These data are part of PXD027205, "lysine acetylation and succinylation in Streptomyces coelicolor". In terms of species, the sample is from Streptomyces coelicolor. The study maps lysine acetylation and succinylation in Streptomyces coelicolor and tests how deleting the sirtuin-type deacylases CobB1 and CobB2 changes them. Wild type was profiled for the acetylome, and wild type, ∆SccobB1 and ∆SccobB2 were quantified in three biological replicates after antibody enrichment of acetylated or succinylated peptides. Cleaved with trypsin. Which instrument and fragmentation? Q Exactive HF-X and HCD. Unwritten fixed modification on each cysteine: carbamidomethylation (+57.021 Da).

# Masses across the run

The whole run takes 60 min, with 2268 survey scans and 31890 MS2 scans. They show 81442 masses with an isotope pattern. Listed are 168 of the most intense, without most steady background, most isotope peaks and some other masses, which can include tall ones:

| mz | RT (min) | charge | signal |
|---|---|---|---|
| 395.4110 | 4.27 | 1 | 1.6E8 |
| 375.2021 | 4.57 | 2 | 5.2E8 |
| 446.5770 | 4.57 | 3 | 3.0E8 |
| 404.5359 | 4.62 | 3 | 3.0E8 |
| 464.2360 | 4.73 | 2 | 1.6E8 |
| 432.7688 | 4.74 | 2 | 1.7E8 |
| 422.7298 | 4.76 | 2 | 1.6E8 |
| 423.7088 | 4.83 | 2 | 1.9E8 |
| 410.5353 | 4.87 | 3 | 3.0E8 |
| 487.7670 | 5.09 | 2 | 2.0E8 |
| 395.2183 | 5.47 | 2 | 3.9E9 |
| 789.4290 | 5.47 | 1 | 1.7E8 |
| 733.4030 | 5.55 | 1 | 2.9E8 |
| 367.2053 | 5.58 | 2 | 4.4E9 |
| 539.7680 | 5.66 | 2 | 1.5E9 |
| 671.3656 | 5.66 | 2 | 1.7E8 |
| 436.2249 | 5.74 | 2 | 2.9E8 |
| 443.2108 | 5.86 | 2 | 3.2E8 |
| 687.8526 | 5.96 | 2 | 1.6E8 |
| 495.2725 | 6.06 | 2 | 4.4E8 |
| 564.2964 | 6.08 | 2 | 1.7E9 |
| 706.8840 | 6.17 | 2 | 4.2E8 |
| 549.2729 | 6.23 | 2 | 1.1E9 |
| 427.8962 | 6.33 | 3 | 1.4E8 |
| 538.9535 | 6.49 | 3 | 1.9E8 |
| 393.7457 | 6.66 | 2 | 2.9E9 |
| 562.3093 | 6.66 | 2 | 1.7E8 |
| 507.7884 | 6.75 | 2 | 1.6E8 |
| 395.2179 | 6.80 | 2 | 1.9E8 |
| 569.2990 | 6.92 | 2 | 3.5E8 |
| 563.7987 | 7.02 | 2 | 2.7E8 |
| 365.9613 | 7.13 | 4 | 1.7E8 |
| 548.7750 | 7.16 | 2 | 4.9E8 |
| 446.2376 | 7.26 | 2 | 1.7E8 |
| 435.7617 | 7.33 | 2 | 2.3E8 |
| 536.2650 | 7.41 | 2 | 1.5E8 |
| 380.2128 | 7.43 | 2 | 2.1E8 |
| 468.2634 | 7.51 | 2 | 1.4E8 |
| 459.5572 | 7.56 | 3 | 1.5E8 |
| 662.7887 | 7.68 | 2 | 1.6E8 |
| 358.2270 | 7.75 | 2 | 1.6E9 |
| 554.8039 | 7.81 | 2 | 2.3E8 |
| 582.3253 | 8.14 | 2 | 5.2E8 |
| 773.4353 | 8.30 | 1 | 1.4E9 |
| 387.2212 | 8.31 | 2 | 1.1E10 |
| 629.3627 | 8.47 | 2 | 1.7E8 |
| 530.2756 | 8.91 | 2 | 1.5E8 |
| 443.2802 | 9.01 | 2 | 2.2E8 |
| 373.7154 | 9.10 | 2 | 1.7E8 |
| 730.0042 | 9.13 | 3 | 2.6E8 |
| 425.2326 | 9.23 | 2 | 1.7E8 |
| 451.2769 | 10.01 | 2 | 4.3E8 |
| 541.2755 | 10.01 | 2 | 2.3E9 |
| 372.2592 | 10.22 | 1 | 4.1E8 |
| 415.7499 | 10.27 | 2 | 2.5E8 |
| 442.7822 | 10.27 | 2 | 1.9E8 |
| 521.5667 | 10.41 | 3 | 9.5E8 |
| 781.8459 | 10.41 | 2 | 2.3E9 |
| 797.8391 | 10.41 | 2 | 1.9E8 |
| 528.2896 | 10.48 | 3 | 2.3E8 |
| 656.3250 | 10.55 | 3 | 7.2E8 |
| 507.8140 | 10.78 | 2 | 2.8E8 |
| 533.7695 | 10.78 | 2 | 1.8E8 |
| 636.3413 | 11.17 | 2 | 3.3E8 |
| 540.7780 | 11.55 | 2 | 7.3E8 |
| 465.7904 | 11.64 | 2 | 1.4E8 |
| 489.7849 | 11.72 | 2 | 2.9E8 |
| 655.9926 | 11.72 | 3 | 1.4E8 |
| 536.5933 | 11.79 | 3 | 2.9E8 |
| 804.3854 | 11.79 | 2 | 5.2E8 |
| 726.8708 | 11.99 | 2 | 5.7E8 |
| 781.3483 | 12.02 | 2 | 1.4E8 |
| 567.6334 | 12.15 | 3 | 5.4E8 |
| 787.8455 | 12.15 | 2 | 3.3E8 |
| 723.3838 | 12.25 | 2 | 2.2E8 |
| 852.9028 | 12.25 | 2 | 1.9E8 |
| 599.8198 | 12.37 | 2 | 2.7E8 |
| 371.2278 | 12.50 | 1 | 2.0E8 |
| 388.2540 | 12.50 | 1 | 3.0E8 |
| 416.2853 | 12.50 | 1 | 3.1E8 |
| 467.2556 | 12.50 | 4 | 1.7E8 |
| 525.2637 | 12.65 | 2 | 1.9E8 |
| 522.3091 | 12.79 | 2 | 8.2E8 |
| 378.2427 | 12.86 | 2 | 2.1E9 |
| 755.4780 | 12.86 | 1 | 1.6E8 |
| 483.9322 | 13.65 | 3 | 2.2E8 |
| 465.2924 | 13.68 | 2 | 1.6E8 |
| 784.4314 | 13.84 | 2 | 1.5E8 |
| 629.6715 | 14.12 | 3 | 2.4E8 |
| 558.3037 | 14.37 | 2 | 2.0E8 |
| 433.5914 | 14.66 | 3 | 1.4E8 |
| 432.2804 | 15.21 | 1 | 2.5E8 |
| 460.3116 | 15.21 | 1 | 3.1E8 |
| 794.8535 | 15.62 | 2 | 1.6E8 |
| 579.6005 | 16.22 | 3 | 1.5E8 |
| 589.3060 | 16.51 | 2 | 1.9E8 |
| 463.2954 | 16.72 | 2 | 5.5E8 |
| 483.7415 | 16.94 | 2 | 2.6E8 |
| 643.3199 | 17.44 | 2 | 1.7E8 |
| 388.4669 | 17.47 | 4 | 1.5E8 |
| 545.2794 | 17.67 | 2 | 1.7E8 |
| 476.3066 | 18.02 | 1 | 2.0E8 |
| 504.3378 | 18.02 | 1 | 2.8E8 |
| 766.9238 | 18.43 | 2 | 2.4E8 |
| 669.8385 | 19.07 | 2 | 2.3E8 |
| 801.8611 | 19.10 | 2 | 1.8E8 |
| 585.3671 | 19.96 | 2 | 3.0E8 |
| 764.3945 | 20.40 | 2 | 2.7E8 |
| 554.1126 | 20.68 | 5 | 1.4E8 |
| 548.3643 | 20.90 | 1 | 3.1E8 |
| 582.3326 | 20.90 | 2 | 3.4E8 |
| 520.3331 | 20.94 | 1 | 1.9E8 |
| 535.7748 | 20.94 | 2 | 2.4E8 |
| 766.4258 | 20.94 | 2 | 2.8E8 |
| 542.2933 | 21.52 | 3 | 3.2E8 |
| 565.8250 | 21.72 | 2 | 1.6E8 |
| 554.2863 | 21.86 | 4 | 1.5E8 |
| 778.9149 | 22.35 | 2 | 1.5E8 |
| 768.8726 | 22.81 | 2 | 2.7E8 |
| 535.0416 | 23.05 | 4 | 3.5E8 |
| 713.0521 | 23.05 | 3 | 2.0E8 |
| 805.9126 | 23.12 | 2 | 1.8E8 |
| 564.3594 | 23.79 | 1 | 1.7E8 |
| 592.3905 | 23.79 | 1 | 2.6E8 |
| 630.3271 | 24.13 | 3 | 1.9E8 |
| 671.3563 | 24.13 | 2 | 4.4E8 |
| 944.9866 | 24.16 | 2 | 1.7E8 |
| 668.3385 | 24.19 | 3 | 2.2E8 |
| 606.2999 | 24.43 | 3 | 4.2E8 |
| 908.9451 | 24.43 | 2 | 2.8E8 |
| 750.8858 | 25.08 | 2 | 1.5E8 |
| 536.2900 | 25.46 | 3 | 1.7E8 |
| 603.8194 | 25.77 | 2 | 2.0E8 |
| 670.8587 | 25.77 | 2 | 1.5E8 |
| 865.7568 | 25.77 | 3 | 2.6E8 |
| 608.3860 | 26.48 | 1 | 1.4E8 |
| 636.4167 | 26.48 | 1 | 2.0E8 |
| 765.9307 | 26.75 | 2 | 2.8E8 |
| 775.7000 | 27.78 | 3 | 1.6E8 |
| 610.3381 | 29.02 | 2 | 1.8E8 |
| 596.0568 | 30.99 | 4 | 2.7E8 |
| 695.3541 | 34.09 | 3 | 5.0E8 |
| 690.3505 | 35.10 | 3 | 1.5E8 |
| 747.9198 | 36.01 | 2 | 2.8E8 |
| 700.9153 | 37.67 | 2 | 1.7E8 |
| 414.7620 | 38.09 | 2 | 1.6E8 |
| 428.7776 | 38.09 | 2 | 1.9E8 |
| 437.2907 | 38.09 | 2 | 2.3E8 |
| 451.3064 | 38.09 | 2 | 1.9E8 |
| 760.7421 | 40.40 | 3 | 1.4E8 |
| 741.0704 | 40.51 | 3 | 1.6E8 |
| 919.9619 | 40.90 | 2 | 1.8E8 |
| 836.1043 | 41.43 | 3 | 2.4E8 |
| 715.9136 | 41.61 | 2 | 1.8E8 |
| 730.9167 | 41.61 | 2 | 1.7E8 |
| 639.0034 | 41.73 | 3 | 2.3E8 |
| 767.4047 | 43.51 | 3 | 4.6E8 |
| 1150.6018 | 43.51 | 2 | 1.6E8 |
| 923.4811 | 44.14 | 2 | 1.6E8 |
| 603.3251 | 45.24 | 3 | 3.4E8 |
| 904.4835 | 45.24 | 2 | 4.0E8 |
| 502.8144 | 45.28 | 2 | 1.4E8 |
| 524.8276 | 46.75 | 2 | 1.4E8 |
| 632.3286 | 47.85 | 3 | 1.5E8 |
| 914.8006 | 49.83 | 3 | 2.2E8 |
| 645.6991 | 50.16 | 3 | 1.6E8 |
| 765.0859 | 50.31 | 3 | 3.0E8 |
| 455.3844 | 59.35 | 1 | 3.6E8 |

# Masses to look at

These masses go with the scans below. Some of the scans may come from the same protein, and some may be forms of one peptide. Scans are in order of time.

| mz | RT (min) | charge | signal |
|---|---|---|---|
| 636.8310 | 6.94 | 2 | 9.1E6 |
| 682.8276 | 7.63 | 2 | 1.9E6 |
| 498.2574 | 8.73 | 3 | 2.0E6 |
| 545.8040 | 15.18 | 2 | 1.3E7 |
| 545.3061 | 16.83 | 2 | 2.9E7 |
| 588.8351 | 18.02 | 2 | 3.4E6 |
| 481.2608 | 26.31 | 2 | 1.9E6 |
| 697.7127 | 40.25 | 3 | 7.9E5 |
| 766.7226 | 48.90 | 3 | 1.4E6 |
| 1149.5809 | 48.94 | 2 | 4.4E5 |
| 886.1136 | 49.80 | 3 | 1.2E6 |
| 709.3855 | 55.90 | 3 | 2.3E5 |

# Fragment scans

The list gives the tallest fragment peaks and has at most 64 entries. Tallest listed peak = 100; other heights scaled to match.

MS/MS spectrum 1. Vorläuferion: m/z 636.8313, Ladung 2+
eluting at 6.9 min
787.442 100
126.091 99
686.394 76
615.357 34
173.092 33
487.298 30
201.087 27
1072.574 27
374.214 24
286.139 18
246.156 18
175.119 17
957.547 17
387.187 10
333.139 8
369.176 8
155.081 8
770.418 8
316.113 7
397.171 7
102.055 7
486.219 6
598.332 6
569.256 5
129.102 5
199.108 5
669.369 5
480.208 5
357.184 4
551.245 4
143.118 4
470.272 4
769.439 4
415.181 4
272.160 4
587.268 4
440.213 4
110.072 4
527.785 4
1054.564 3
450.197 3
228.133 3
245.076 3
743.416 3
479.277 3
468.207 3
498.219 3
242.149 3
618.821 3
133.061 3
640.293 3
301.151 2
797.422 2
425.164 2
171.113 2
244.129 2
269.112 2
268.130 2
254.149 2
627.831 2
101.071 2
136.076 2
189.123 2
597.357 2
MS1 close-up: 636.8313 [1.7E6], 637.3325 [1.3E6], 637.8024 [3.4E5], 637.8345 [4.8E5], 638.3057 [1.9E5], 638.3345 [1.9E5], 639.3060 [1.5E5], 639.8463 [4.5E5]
Annotated peaks: 175.119 y1 +R, 246.156 y2 +A, 374.214 y3 +Q, 487.298 y4 +L, 615.357 y5 +Q, 686.394 y6 +A, 787.442 y7 +T, 957.547 y8 +K[Acetyl], 479.277 y8²⁺, 1072.574 y9 +D, 201.087 b2 +AE, 316.113 b3 +D, 486.219 b4 +K[Acetyl], 587.268 b5 +T, 357.184 y3-NH3, 470.272 y4-NH3, 598.332 y5-NH3, 669.369 y6-NH3, 770.418 y7-NH3, 1054.564 y9-H2O, 527.785 y9-H2O²⁺, 468.207 b4-H2O, 569.256 b5-H2O, 640.293 b6-H2O, 173.092 a2, 627.831 parent-H2O²⁺, 242.149 QL internal, 245.076 ED internal, 254.149 K[Acetyl]T-H2O internal, 272.160 K[Acetyl]T internal, 286.139 DK[Acetyl] internal, 301.151 TAQ internal, 369.176 DK[Acetyl]T-H2O internal, 387.187 DK[Acetyl]T internal, 397.171 EDK[Acetyl]-H2O internal, 415.181 EDK[Acetyl] internal, 101.071 immonium Q, 102.055 immonium E, 126.091 immonium K(ac)-NH3, 143.118 immonium K(ac)
Match: AEDK[Acetyl]TAQLQAR (99%)

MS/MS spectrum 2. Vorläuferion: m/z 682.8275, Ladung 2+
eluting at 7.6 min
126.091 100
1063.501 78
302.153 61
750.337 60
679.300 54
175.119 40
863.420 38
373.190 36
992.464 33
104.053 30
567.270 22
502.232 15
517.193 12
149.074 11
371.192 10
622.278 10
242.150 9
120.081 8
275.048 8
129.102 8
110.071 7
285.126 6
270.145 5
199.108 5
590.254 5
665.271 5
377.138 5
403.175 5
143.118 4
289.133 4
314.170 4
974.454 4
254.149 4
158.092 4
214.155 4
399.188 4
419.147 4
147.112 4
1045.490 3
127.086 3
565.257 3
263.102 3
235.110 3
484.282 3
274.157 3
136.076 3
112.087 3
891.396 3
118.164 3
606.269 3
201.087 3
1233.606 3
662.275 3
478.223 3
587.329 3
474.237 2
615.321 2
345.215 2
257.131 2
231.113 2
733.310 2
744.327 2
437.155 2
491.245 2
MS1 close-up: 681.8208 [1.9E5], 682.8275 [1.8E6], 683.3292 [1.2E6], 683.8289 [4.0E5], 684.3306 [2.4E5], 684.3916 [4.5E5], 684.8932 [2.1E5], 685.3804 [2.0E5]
Annotated peaks: 175.119 y1 +R, 478.223 y4 +TSD, 565.257 y5 +S, 622.278 y6 +G, 679.300 y7 +G, 750.337 y8 +A, 863.420 y9 +L, 992.464 y10 +E, 1063.501 y11 +A, 1233.606 y12 +K[Acetyl], 302.153 b2 +MK[Acetyl], 373.190 b3 +A, 502.232 b4 +E, 615.321 b5 +L, 158.092 y1-NH3, 662.275 y7-NH3, 733.310 y8-NH3, 974.454 y10-H2O, 1045.490 y11-H2O, 285.126 b2-NH3, 274.157 a2, 474.237 a4, 201.087 AE internal, 214.155 K[Acetyl]A-CO internal, 242.150 K[Acetyl]A internal, 314.170 AEL internal, 371.192 K[Acetyl]AE internal, 104.053 immonium M, 112.087 immonium R-NH3, 126.091 immonium K(ac)-NH3, 143.118 immonium K(ac)
Match: MK[Acetyl]AELAGGSTSDR (99%)

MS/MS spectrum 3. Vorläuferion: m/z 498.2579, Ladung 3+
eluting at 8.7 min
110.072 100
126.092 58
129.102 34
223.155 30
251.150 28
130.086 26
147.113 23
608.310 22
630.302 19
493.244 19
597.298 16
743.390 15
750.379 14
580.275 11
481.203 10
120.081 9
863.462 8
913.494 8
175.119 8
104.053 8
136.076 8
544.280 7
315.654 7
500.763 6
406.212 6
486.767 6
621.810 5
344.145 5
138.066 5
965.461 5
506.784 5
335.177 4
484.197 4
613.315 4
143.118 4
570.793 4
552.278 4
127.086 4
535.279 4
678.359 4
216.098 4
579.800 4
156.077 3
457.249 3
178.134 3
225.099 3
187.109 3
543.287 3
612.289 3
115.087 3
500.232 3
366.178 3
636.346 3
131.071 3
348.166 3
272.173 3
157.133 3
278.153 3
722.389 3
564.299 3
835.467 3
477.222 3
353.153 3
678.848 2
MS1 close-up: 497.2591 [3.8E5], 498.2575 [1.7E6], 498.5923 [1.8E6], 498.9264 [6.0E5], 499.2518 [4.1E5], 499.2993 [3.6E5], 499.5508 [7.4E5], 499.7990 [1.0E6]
Annotated peaks: 147.113 y1 +K, 278.153 y2 +M, 335.177 y3 +G, 406.212 y4 +A, 493.244 y5 +S, 630.302 y6 +H, 315.654 y6²⁺, 743.390 y7 +L, 913.494 y8 +K[Acetyl], 457.249 y8²⁺, 506.784 y9²⁺ +V, 564.299 y10²⁺ +D, 621.810 y11²⁺ +D, 678.359 y12²⁺ +L, 251.150 b2 +HL, 366.178 b3 +D, 481.203 b4 +D, 580.275 b5 +V, 750.379 b6 +K[Acetyl], 863.462 b7 +L, 500.763 b8²⁺ +H, 544.280 b9²⁺ +S, 579.800 b10²⁺ +A, 608.310 b11²⁺ +G, 129.102 y1-H2O, 130.086 y1-NH3, 612.289 y6-H2O, 348.166 b3-H2O, 535.279 b9-H2O²⁺, 570.793 b10-H2O²⁺, 223.155 a2, 552.278 a5, 835.467 a7, 216.098 SAG internal, 225.099 HS internal, 344.145 LDD internal, 500.232 DDVK[Acetyl] internal, 104.053 immonium M, 110.072 immonium H, 126.092 immonium K(ac)-NH3, 143.118 immonium K(ac)
Match: HLDDVK[Acetyl]LHSAGMK (99%)

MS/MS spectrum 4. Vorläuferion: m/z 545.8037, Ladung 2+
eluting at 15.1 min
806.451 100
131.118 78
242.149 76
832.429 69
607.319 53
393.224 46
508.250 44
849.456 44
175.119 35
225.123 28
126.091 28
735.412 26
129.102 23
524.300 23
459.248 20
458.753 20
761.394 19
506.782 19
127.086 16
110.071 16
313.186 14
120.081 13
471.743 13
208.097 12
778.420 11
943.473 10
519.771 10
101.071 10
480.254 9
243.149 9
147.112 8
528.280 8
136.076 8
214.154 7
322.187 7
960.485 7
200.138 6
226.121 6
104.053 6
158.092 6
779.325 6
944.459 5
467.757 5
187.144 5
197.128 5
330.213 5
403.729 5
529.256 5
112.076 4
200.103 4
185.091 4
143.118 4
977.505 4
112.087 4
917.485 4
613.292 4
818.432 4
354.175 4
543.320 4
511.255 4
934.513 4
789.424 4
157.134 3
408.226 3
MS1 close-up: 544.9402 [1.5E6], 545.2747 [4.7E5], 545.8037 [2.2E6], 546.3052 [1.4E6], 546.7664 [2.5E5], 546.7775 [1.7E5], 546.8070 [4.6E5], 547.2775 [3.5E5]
Annotated peaks: 175.119 y1 +R, 322.187 y2 +F, 393.224 y3 +A, 508.250 y4 +D, 607.319 y5 +V, 778.420 y6 +K[Carbamyl], 849.456 y7 +A, 242.149 b2 +LQ, 313.186 b3 +A, 158.092 y1-NH3, 761.394 y6-NH3, 832.429 y7-NH3, 960.485 y8-NH3, 480.254 y8-H2O²⁺, 225.123 b2-NH3, 214.154 a2, 200.103 QA internal, 101.071 immonium Q, 112.087 immonium R-NH3, 120.081 immonium F
Match: LQAK[Carbamyl]VDAFR (90%)

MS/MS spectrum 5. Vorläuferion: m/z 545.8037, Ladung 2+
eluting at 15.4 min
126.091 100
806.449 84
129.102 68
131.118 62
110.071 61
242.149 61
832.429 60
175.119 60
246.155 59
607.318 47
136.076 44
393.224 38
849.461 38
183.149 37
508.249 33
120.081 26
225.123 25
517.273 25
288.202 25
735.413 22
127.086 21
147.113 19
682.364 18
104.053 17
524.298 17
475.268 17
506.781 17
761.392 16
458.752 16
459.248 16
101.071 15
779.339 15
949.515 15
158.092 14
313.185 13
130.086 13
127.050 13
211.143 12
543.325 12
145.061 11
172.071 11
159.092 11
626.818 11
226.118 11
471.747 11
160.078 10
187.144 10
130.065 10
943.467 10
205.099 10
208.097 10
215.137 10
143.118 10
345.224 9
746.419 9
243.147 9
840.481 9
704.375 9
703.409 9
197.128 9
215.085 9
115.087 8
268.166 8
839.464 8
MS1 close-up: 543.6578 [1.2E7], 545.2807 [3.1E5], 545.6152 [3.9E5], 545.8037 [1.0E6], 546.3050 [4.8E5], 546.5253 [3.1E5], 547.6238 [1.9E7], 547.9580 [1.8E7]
Same precursor as scan 4 and at about the same time. Shared peaks include that scan's b2, b3, y1, y3, y4, y5 and y7.
Annotated peaks: 175.119 y1 +R, 393.224 y3 +AF, 508.249 y4 +D, 607.318 y5 +V, 849.461 y7 +AK[Carbamyl], 242.149 b2 +LQ, 313.185 b3 +A, 458.752 b8²⁺, 158.092 y1-NH3, 761.392 y6-NH3, 832.429 y7-NH3, 225.123 b2-NH3, 101.071 immonium Q, 120.081 immonium F
Match: LQAK[Carbamyl]VDAFR (90%)

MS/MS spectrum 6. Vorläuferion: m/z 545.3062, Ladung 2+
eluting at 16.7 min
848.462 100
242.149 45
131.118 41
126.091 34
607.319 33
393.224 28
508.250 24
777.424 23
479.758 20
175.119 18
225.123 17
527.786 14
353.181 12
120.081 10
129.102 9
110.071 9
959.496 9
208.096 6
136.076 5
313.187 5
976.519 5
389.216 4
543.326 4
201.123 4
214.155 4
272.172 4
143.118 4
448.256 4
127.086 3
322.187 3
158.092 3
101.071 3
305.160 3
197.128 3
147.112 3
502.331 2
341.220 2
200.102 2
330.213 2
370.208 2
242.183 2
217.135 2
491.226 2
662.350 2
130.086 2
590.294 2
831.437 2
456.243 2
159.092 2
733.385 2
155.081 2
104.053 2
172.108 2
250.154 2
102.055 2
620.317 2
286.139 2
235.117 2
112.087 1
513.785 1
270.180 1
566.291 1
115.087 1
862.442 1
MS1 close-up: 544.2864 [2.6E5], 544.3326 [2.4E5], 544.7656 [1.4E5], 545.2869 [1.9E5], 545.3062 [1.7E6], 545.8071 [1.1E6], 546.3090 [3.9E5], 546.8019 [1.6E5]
Compared with scan 4, the neutral mass is about 1.00 Da lighter. The peaks in common include that scan's b2, b3, y1, y2, y3, y4 and y5. Moved by the same mass: that scan's y6 to 777.424, y7 to 848.462.
Annotated peaks: 175.119 y1 +R, 322.187 y2 +F, 393.224 y3 +A, 508.250 y4 +D, 607.319 y5 +V, 777.424 y6 +K[Acetyl], 389.216 y6²⁺, 848.462 y7 +A, 976.519 y8 +Q, 242.149 b2 +LQ, 313.187 b3 +A, 158.092 y1-NH3, 305.160 y2-NH3, 491.226 y4-NH3, 590.294 y5-NH3, 831.437 y7-NH3, 959.496 y8-NH3, 479.758 y8-H2O²⁺, 225.123 b2-NH3, 214.155 a2, 172.108 QA-CO internal, 200.102 QA internal, 270.180 K[Acetyl]V internal, 286.139 VDA internal, 341.220 AK[Acetyl]V internal, 370.208 QAK[Acetyl] internal, 456.243 AK[Acetyl]VD internal, 101.071 immonium Q, 112.087 immonium R-NH3, 120.081 immonium F, 126.091 immonium K(ac)-NH3, 143.118 immonium K(ac)
Match: LQAK[Acetyl]VDAFR (99%)

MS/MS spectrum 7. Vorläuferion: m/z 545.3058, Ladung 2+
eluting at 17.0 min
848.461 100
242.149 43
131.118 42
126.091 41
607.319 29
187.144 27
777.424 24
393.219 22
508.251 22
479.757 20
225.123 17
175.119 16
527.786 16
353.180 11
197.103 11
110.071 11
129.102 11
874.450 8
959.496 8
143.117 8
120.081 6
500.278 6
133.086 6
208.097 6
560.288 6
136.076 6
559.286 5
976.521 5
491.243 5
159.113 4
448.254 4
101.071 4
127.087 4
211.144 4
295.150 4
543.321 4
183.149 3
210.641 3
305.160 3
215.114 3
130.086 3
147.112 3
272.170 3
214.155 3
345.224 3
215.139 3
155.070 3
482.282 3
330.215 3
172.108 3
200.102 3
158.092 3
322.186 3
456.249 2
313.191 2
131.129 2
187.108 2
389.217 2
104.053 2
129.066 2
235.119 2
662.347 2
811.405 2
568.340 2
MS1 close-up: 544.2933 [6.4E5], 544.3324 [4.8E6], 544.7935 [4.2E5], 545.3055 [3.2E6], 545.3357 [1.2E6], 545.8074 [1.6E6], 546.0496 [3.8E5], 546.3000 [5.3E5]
Same precursor as scan 6 and at about the same time. The peaks in common include that scan's y1, y2, y4, y5, y6, y6²⁺, y7 and y8.
Annotated peaks: 175.119 y1 +R, 322.186 y2 +F, 508.251 y4 +DA, 607.319 y5 +V, 777.424 y6 +K[Acetyl], 389.217 y6²⁺, 848.461 y7 +A, 976.521 y8 +Q, 242.149 b2 +LQ, 158.092 y1-NH3, 305.160 y2-NH3, 959.496 y8-NH3, 479.757 y8-H2O²⁺, 225.123 b2-NH3, 214.155 a2, 172.108 QA-CO internal, 200.102 QA internal, 101.071 immonium Q, 120.081 immonium F, 126.091 immonium K(ac)-NH3, 143.117 immonium K(ac)
Match: LQAK[Acetyl]VDAFR (99%)

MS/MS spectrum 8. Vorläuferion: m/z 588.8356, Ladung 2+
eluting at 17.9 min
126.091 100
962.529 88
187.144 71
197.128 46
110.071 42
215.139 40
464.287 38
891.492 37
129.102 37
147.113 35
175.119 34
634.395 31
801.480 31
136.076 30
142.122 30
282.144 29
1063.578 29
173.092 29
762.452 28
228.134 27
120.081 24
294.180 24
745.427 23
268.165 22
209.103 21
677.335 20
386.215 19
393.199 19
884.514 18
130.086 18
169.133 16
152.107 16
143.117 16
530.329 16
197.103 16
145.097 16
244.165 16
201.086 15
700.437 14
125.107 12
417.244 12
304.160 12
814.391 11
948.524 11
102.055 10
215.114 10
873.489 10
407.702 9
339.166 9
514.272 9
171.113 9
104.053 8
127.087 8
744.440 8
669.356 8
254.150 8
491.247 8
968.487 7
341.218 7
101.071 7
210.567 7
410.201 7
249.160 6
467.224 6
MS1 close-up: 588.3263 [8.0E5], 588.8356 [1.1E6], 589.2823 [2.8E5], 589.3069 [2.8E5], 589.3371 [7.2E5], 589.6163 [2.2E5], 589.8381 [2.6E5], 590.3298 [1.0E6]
Annotated peaks: 147.113 y1 +K, 294.180 y2 +F, 464.287 y4 +GL, 634.395 y5 +K[Acetyl], 762.452 y6 +Q, 891.492 y7 +E, 962.529 y8 +A, 1063.578 y9 +T, 215.139 b2 +LT, 129.102 y1-H2O, 130.086 y1-NH3, 745.427 y6-NH3, 873.489 y7-H2O, 197.128 b2-H2O, 268.165 b3-H2O, 187.144 a2, 145.097 TA-CO internal, 171.113 GL internal, 173.092 TA internal, 201.086 AE internal, 228.134 K[Acetyl]G internal, 341.218 K[Acetyl]GL internal, 101.071 immonium Q, 102.055 immonium E, 120.081 immonium F, 126.091 immonium K(ac)-NH3, 143.117 immonium K(ac)
Match: LTAEQK[Acetyl]GLFK (99%)

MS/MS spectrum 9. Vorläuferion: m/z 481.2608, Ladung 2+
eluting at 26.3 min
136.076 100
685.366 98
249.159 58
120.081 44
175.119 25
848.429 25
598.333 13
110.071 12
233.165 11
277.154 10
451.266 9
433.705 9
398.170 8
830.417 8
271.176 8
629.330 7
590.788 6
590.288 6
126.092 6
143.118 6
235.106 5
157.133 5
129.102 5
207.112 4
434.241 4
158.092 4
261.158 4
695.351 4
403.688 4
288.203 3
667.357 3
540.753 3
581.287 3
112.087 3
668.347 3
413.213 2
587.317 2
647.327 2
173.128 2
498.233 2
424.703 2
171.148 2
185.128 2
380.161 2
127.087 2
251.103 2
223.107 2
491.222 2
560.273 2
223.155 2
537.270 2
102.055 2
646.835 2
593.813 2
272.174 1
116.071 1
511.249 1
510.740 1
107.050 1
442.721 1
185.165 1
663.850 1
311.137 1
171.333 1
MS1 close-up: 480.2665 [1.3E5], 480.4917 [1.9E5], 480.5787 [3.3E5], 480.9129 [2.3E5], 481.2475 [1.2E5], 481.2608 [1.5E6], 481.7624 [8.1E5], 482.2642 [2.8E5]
Annotated peaks: 175.119 y1 +R, 288.203 y2 +I, 451.266 y3 +Y, 598.333 y4 +F, 685.366 y5 +S, 848.429 y6 +Y, 277.154 b2 +LY, 511.249 b4 +SF, 158.092 y1-NH3, 271.176 y2-NH3, 434.241 y3-NH3, 667.357 y5-H2O, 830.417 y6-H2O, 249.159 a2, 207.112 SF-CO internal, 223.107 YS-CO internal, 235.106 SF internal, 251.103 YS internal, 311.137 FY internal, 380.161 YSF-H2O internal, 398.170 YSF internal, 112.087 immonium R-NH3, 120.081 immonium F, 136.076 immonium Y
Match: LYSFYIR (99%)

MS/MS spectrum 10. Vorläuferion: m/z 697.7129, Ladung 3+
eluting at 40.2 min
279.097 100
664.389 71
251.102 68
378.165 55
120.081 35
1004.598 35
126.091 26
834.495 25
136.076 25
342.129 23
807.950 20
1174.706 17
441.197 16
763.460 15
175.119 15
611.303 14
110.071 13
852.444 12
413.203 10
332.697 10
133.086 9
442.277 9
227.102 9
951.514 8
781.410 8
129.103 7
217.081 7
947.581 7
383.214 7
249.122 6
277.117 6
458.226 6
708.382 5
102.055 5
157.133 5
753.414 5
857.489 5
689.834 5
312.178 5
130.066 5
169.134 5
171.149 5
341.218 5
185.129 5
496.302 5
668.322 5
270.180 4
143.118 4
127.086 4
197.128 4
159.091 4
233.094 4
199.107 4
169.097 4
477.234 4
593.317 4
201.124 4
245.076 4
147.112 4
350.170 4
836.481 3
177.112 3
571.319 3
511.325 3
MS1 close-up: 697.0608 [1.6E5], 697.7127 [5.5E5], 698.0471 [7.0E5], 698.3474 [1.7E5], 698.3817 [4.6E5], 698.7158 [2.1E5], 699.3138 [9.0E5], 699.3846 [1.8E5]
Annotated peaks: 175.119 y1 +R, 312.178 y2 +H, 383.214 y3 +A, 496.302 y4 +L, 664.389 y6 +PA, 332.697 y6²⁺, 763.460 y7 +V, 834.495 y8 +A, 947.581 y9 +L, 1004.598 y10 +G, 1174.706 y11 +K[Acetyl], 807.950 y15²⁺, 857.489 y16²⁺ +V, 279.097 b2 +DY, 378.165 b3 +V, 477.234 b4 +V, 251.102 a2, 350.170 a3, 157.133 LA-CO internal, 169.097 PA internal, 169.134 VP-CO internal, 185.129 LA internal, 197.128 VP internal, 199.107 PE-CO internal, 217.081 ED-CO internal, 227.102 PE internal, 245.076 ED internal, 270.180 VK[Acetyl] internal, 341.218 K[Acetyl]GL internal, 342.129 PED internal, 441.197 VPED internal, 611.303 PEDVK[Acetyl] internal, 668.322 PEDVK[Acetyl]G internal, 102.055 immonium E, 110.071 immonium H, 126.091 immonium K(ac)-NH3, 136.076 immonium Y, 143.118 immonium K(ac)
Match: DYVVPEDVK[Acetyl]GLAVPALAHR (99%)

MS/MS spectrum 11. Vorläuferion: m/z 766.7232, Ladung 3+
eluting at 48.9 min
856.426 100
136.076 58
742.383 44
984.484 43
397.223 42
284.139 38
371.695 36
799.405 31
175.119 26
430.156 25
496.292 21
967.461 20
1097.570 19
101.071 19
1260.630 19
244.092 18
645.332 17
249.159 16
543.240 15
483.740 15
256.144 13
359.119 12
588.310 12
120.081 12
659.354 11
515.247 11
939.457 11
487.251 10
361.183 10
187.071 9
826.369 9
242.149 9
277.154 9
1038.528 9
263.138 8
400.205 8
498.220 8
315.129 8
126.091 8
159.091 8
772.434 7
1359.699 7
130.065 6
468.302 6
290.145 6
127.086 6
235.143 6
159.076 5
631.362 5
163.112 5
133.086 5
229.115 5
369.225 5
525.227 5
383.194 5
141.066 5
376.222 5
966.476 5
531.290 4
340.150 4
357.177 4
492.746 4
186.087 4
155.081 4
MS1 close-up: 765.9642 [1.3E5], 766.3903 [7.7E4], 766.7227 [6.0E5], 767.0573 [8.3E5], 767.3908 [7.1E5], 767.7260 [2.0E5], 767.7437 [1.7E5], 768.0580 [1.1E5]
Annotated peaks: 175.119 y1 +R, 290.145 y2 +D, 361.183 y3 +A, 531.290 y4 +K[Acetyl], 588.310 y5 +G, 645.332 y6 +G, 742.383 y7 +P, 371.695 y7²⁺, 799.405 y8 +G, 400.205 y8²⁺, 856.426 y9 +G, 984.484 y10 +Q, 492.746 y10²⁺, 1097.570 y11 +L, 1260.630 y12 +Y, 1359.699 y13 +V, 187.071 b2 +AD, 315.129 b3 +Q, 430.156 b4 +D, 543.240 b5 +L, 826.369 b7 +PW, 939.457 b8 +L, 1038.528 b9 +V, 966.476 y10-H2O, 967.461 y10-NH3, 483.740 y10-H2O²⁺, 525.227 b5-H2O, 159.076 a2, 515.247 a5, 127.086 GP-CO internal, 155.081 GP internal, 186.087 QG internal, 235.143 VY-CO internal, 242.149 LQ internal, 244.092 DQ internal, 249.159 YL-CO internal, 256.144 PW-CO internal, 263.138 VY internal, 277.154 YL internal, 284.139 PW internal, 357.177 QDL internal, 359.119 DQD internal, 376.222 LVY internal, 397.223 LPW internal, 496.292 PWLV internal, 659.354 PWLVY internal, 772.434 PWLVYL internal, 101.071 immonium Q, 126.091 immonium K(ac)-NH3, 136.076 immonium Y, 159.091 immonium W
Match: ADQDLPWLVYLQGGPGGK[Acetyl]ADR (99%)

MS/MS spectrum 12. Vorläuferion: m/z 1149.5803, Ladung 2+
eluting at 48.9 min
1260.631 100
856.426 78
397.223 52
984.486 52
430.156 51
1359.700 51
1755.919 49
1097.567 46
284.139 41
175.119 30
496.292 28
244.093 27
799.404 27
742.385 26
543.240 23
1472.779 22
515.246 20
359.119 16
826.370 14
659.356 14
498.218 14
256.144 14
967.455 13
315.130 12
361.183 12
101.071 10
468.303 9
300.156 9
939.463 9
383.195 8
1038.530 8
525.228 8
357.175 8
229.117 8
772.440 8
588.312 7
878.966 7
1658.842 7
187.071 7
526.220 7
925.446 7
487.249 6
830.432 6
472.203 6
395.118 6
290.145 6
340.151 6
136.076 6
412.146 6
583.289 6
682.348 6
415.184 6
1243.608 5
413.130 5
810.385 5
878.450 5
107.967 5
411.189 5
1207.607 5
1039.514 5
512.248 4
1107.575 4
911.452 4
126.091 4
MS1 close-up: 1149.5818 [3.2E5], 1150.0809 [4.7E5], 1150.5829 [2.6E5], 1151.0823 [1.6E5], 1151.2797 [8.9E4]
The same neutral mass as scan 11, in a different charge state and at about the same time. Recurring here: scan 11's y5, y7, y8, y9, y10, y11, y12 and y13.
Annotated peaks: 175.119 y1 +R, 290.145 y2 +D, 361.183 y3 +A, 588.312 y5 +GK[Acetyl], 742.385 y7 +PG, 799.404 y8 +G, 856.426 y9 +G, 984.486 y10 +Q, 1097.567 y11 +L, 1260.631 y12 +Y, 1359.700 y13 +V, 1472.779 y14 +L, 1755.919 y16 +PW, 187.071 b2 +AD, 315.130 b3 +Q, 430.156 b4 +D, 543.240 b5 +L, 826.370 b7 +PW, 939.463 b8 +L, 1038.530 b9 +V, 967.455 y10-NH3, 1243.608 y12-NH3, 412.146 b4-H2O, 413.130 b4-NH3, 525.228 b5-H2O, 515.246 a5, 229.117 DL internal, 244.093 DQ internal, 256.144 PW-CO internal, 284.139 PW internal, 357.175 QDL internal, 359.119 DQD internal, 397.223 LPW internal, 472.203 DQDL internal, 496.292 PWLV internal, 512.248 DLPW internal, 659.356 PWLVY internal, 772.440 PWLVYL internal, 101.071 immonium Q, 126.091 immonium K(ac)-NH3, 136.076 immonium Y
Match: ADQDLPWLVYLQGGPGGK[Acetyl]ADR (99%)

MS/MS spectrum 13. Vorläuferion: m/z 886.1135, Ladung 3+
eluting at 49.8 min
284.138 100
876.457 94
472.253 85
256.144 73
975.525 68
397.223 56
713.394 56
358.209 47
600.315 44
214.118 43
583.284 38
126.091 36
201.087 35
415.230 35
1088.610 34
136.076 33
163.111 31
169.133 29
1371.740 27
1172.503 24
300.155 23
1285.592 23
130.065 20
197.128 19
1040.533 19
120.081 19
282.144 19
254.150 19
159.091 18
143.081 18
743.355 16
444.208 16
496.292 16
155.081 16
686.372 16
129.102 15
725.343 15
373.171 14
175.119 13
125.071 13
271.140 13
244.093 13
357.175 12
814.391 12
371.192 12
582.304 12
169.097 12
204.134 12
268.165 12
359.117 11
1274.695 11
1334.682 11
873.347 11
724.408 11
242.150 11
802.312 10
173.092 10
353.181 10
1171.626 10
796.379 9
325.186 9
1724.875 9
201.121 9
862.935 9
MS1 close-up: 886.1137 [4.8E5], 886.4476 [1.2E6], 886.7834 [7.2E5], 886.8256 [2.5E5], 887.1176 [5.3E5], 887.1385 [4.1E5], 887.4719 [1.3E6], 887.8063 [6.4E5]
Annotated peaks: 204.134 y2 +GK, 358.209 y4 +PG, 415.230 y5 +G, 472.253 y6 +G, 600.315 y7 +Q, 713.394 y8 +L, 876.457 y9 +Y, 975.525 y10 +V, 1088.610 y11 +L, 1274.695 y12 +W, 1371.740 y13 +P, 686.372 y13²⁺, 201.087 b2 +EA, 300.155 b3 +V, 371.192 b4 +A, 743.355 b7 +SDK[Acetyl], 814.391 b8 +A, 1172.503 b11 +DQD, 1285.592 b12 +L, 129.102 y1-H2O, 583.284 y7-NH3, 282.144 b3-H2O, 353.181 b4-H2O, 725.343 b7-H2O, 796.379 b8-H2O, 173.092 a2, 155.081 GP internal, 242.150 K[Acetyl]A internal, 244.093 DQ internal, 256.144 PW-CO internal, 284.138 PW internal, 357.175 DK[Acetyl]A internal, 359.117 DQD internal, 373.171 SDK[Acetyl] internal, 397.223 LPW internal, 444.208 ASDK[Acetyl] internal, 496.292 PWLV internal, 126.091 immonium K(ac)-NH3, 136.076 immonium Y, 159.091 immonium W
Match: EAVASDK[Acetyl]ADQDLPWLVYLQGGPGGK (99%)

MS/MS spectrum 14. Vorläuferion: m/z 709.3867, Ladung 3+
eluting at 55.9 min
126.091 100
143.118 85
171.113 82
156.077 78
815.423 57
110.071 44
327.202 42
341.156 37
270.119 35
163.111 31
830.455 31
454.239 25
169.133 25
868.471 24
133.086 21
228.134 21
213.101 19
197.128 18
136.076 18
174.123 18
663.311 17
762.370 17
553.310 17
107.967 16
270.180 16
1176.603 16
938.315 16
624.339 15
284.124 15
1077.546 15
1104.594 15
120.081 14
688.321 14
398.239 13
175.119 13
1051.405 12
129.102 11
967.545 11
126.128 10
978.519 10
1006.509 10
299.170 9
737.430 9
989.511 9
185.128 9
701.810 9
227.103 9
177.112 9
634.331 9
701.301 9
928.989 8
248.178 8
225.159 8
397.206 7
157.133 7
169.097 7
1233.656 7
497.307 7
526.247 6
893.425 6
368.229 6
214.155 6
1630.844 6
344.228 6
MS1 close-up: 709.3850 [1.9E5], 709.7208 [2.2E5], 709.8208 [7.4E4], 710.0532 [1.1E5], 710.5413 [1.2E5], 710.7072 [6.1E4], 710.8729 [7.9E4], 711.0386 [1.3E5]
Annotated peaks: 156.077 y1 +H, 213.101 y2 +G, 270.119 y3 +G, 341.156 y4 +A, 454.239 y5 +L, 553.310 y6 +V, 624.339 y7 +A, 737.430 y8 +L, 868.471 y9 +M, 967.545 y10 +V, 1104.594 y11 +H, 815.423 y16²⁺, 928.989 y18²⁺ +GK[Acetyl], 978.519 y19²⁺ +V, 171.113 b2 +AV, 270.180 b3 +V, 327.202 b4 +G, 497.307 b5 +K[Acetyl], 143.118 a2, 157.133 AL-CO internal, 185.128 AL internal, 228.134 GK[Acetyl] internal, 284.124 PDA internal, 299.170 LAGG internal, 397.206 PDAL internal, 526.247 PDALE internal, 663.311 PDALEH internal, 110.071 immonium H, 126.091 immonium K(ac)-NH3
Match: AVVGK[Acetyl]PDALEHVMLAVLAGGH (99%)

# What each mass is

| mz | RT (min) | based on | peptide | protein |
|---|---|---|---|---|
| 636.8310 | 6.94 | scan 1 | AEDK[Acetyl]TAQLQAR | PspA/IM30 family protein (Q9S2R8) |
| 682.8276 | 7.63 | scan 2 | MK[Acetyl]AELAGGSTSDR | PspA/IM30 family protein (Q9S2R8) |
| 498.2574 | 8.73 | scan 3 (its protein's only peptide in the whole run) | HLDDVK[Acetyl]LHSAGMK | Integral membrane protein (Q9L0T0) (rests on one peptide) |
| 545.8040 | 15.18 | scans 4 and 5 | LQAK[Carbamyl]VDAFR | PspA/IM30 family protein (Q9S2R8) |
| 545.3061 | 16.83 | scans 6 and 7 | LQAK[Acetyl]VDAFR | PspA/IM30 family protein (Q9S2R8) |
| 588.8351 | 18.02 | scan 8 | LTAEQK[Acetyl]GLFK | desB |
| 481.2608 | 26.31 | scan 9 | LYSFYIR | desB |
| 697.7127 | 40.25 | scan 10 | DYVVPEDVK[Acetyl]GLAVPALAHR | Regulatory protein (Q9Z538) |
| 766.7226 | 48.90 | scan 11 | ADQDLPWLVYLQGGPGGK[Acetyl]ADR | Prolyl aminopeptidase (Q9RD72) |
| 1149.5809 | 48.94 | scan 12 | ADQDLPWLVYLQGGPGGK[Acetyl]ADR | Prolyl aminopeptidase (Q9RD72) |
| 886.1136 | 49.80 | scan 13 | EAVASDK[Acetyl]ADQDLPWLVYLQGGPGGK | Prolyl aminopeptidase (Q9RD72) |
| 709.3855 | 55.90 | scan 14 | AVVGK[Acetyl]PDALEHVMLAVLAGGH | Regulatory protein (Q9Z538) |

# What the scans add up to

- Scans 1, 2, 4, 5, 6 and 7: 3 peptides of PspA/IM30 family protein (SCO2168, Q9S2R8). These scans cover residues 117-125, 165-175 and 219-231 of its 259 residues.
- Scans 8 and 9: 2 peptides of L-lysine N6-monooxygenase MbtG (desB, Q9L071). These scans cover residues 76-82 and 247-256 of its 413 residues.
- Scans 10 and 14: 2 peptides of Regulatory protein (SCO6134, Q9Z538). These scans cover residues 29-49 and 276-294 of its 332 residues.
- Scans 11, 12 and 13: 2 peptides of Prolyl aminopeptidase (SCO0805, Q9RD72). These scans cover residues 37-64 of its 433 residues.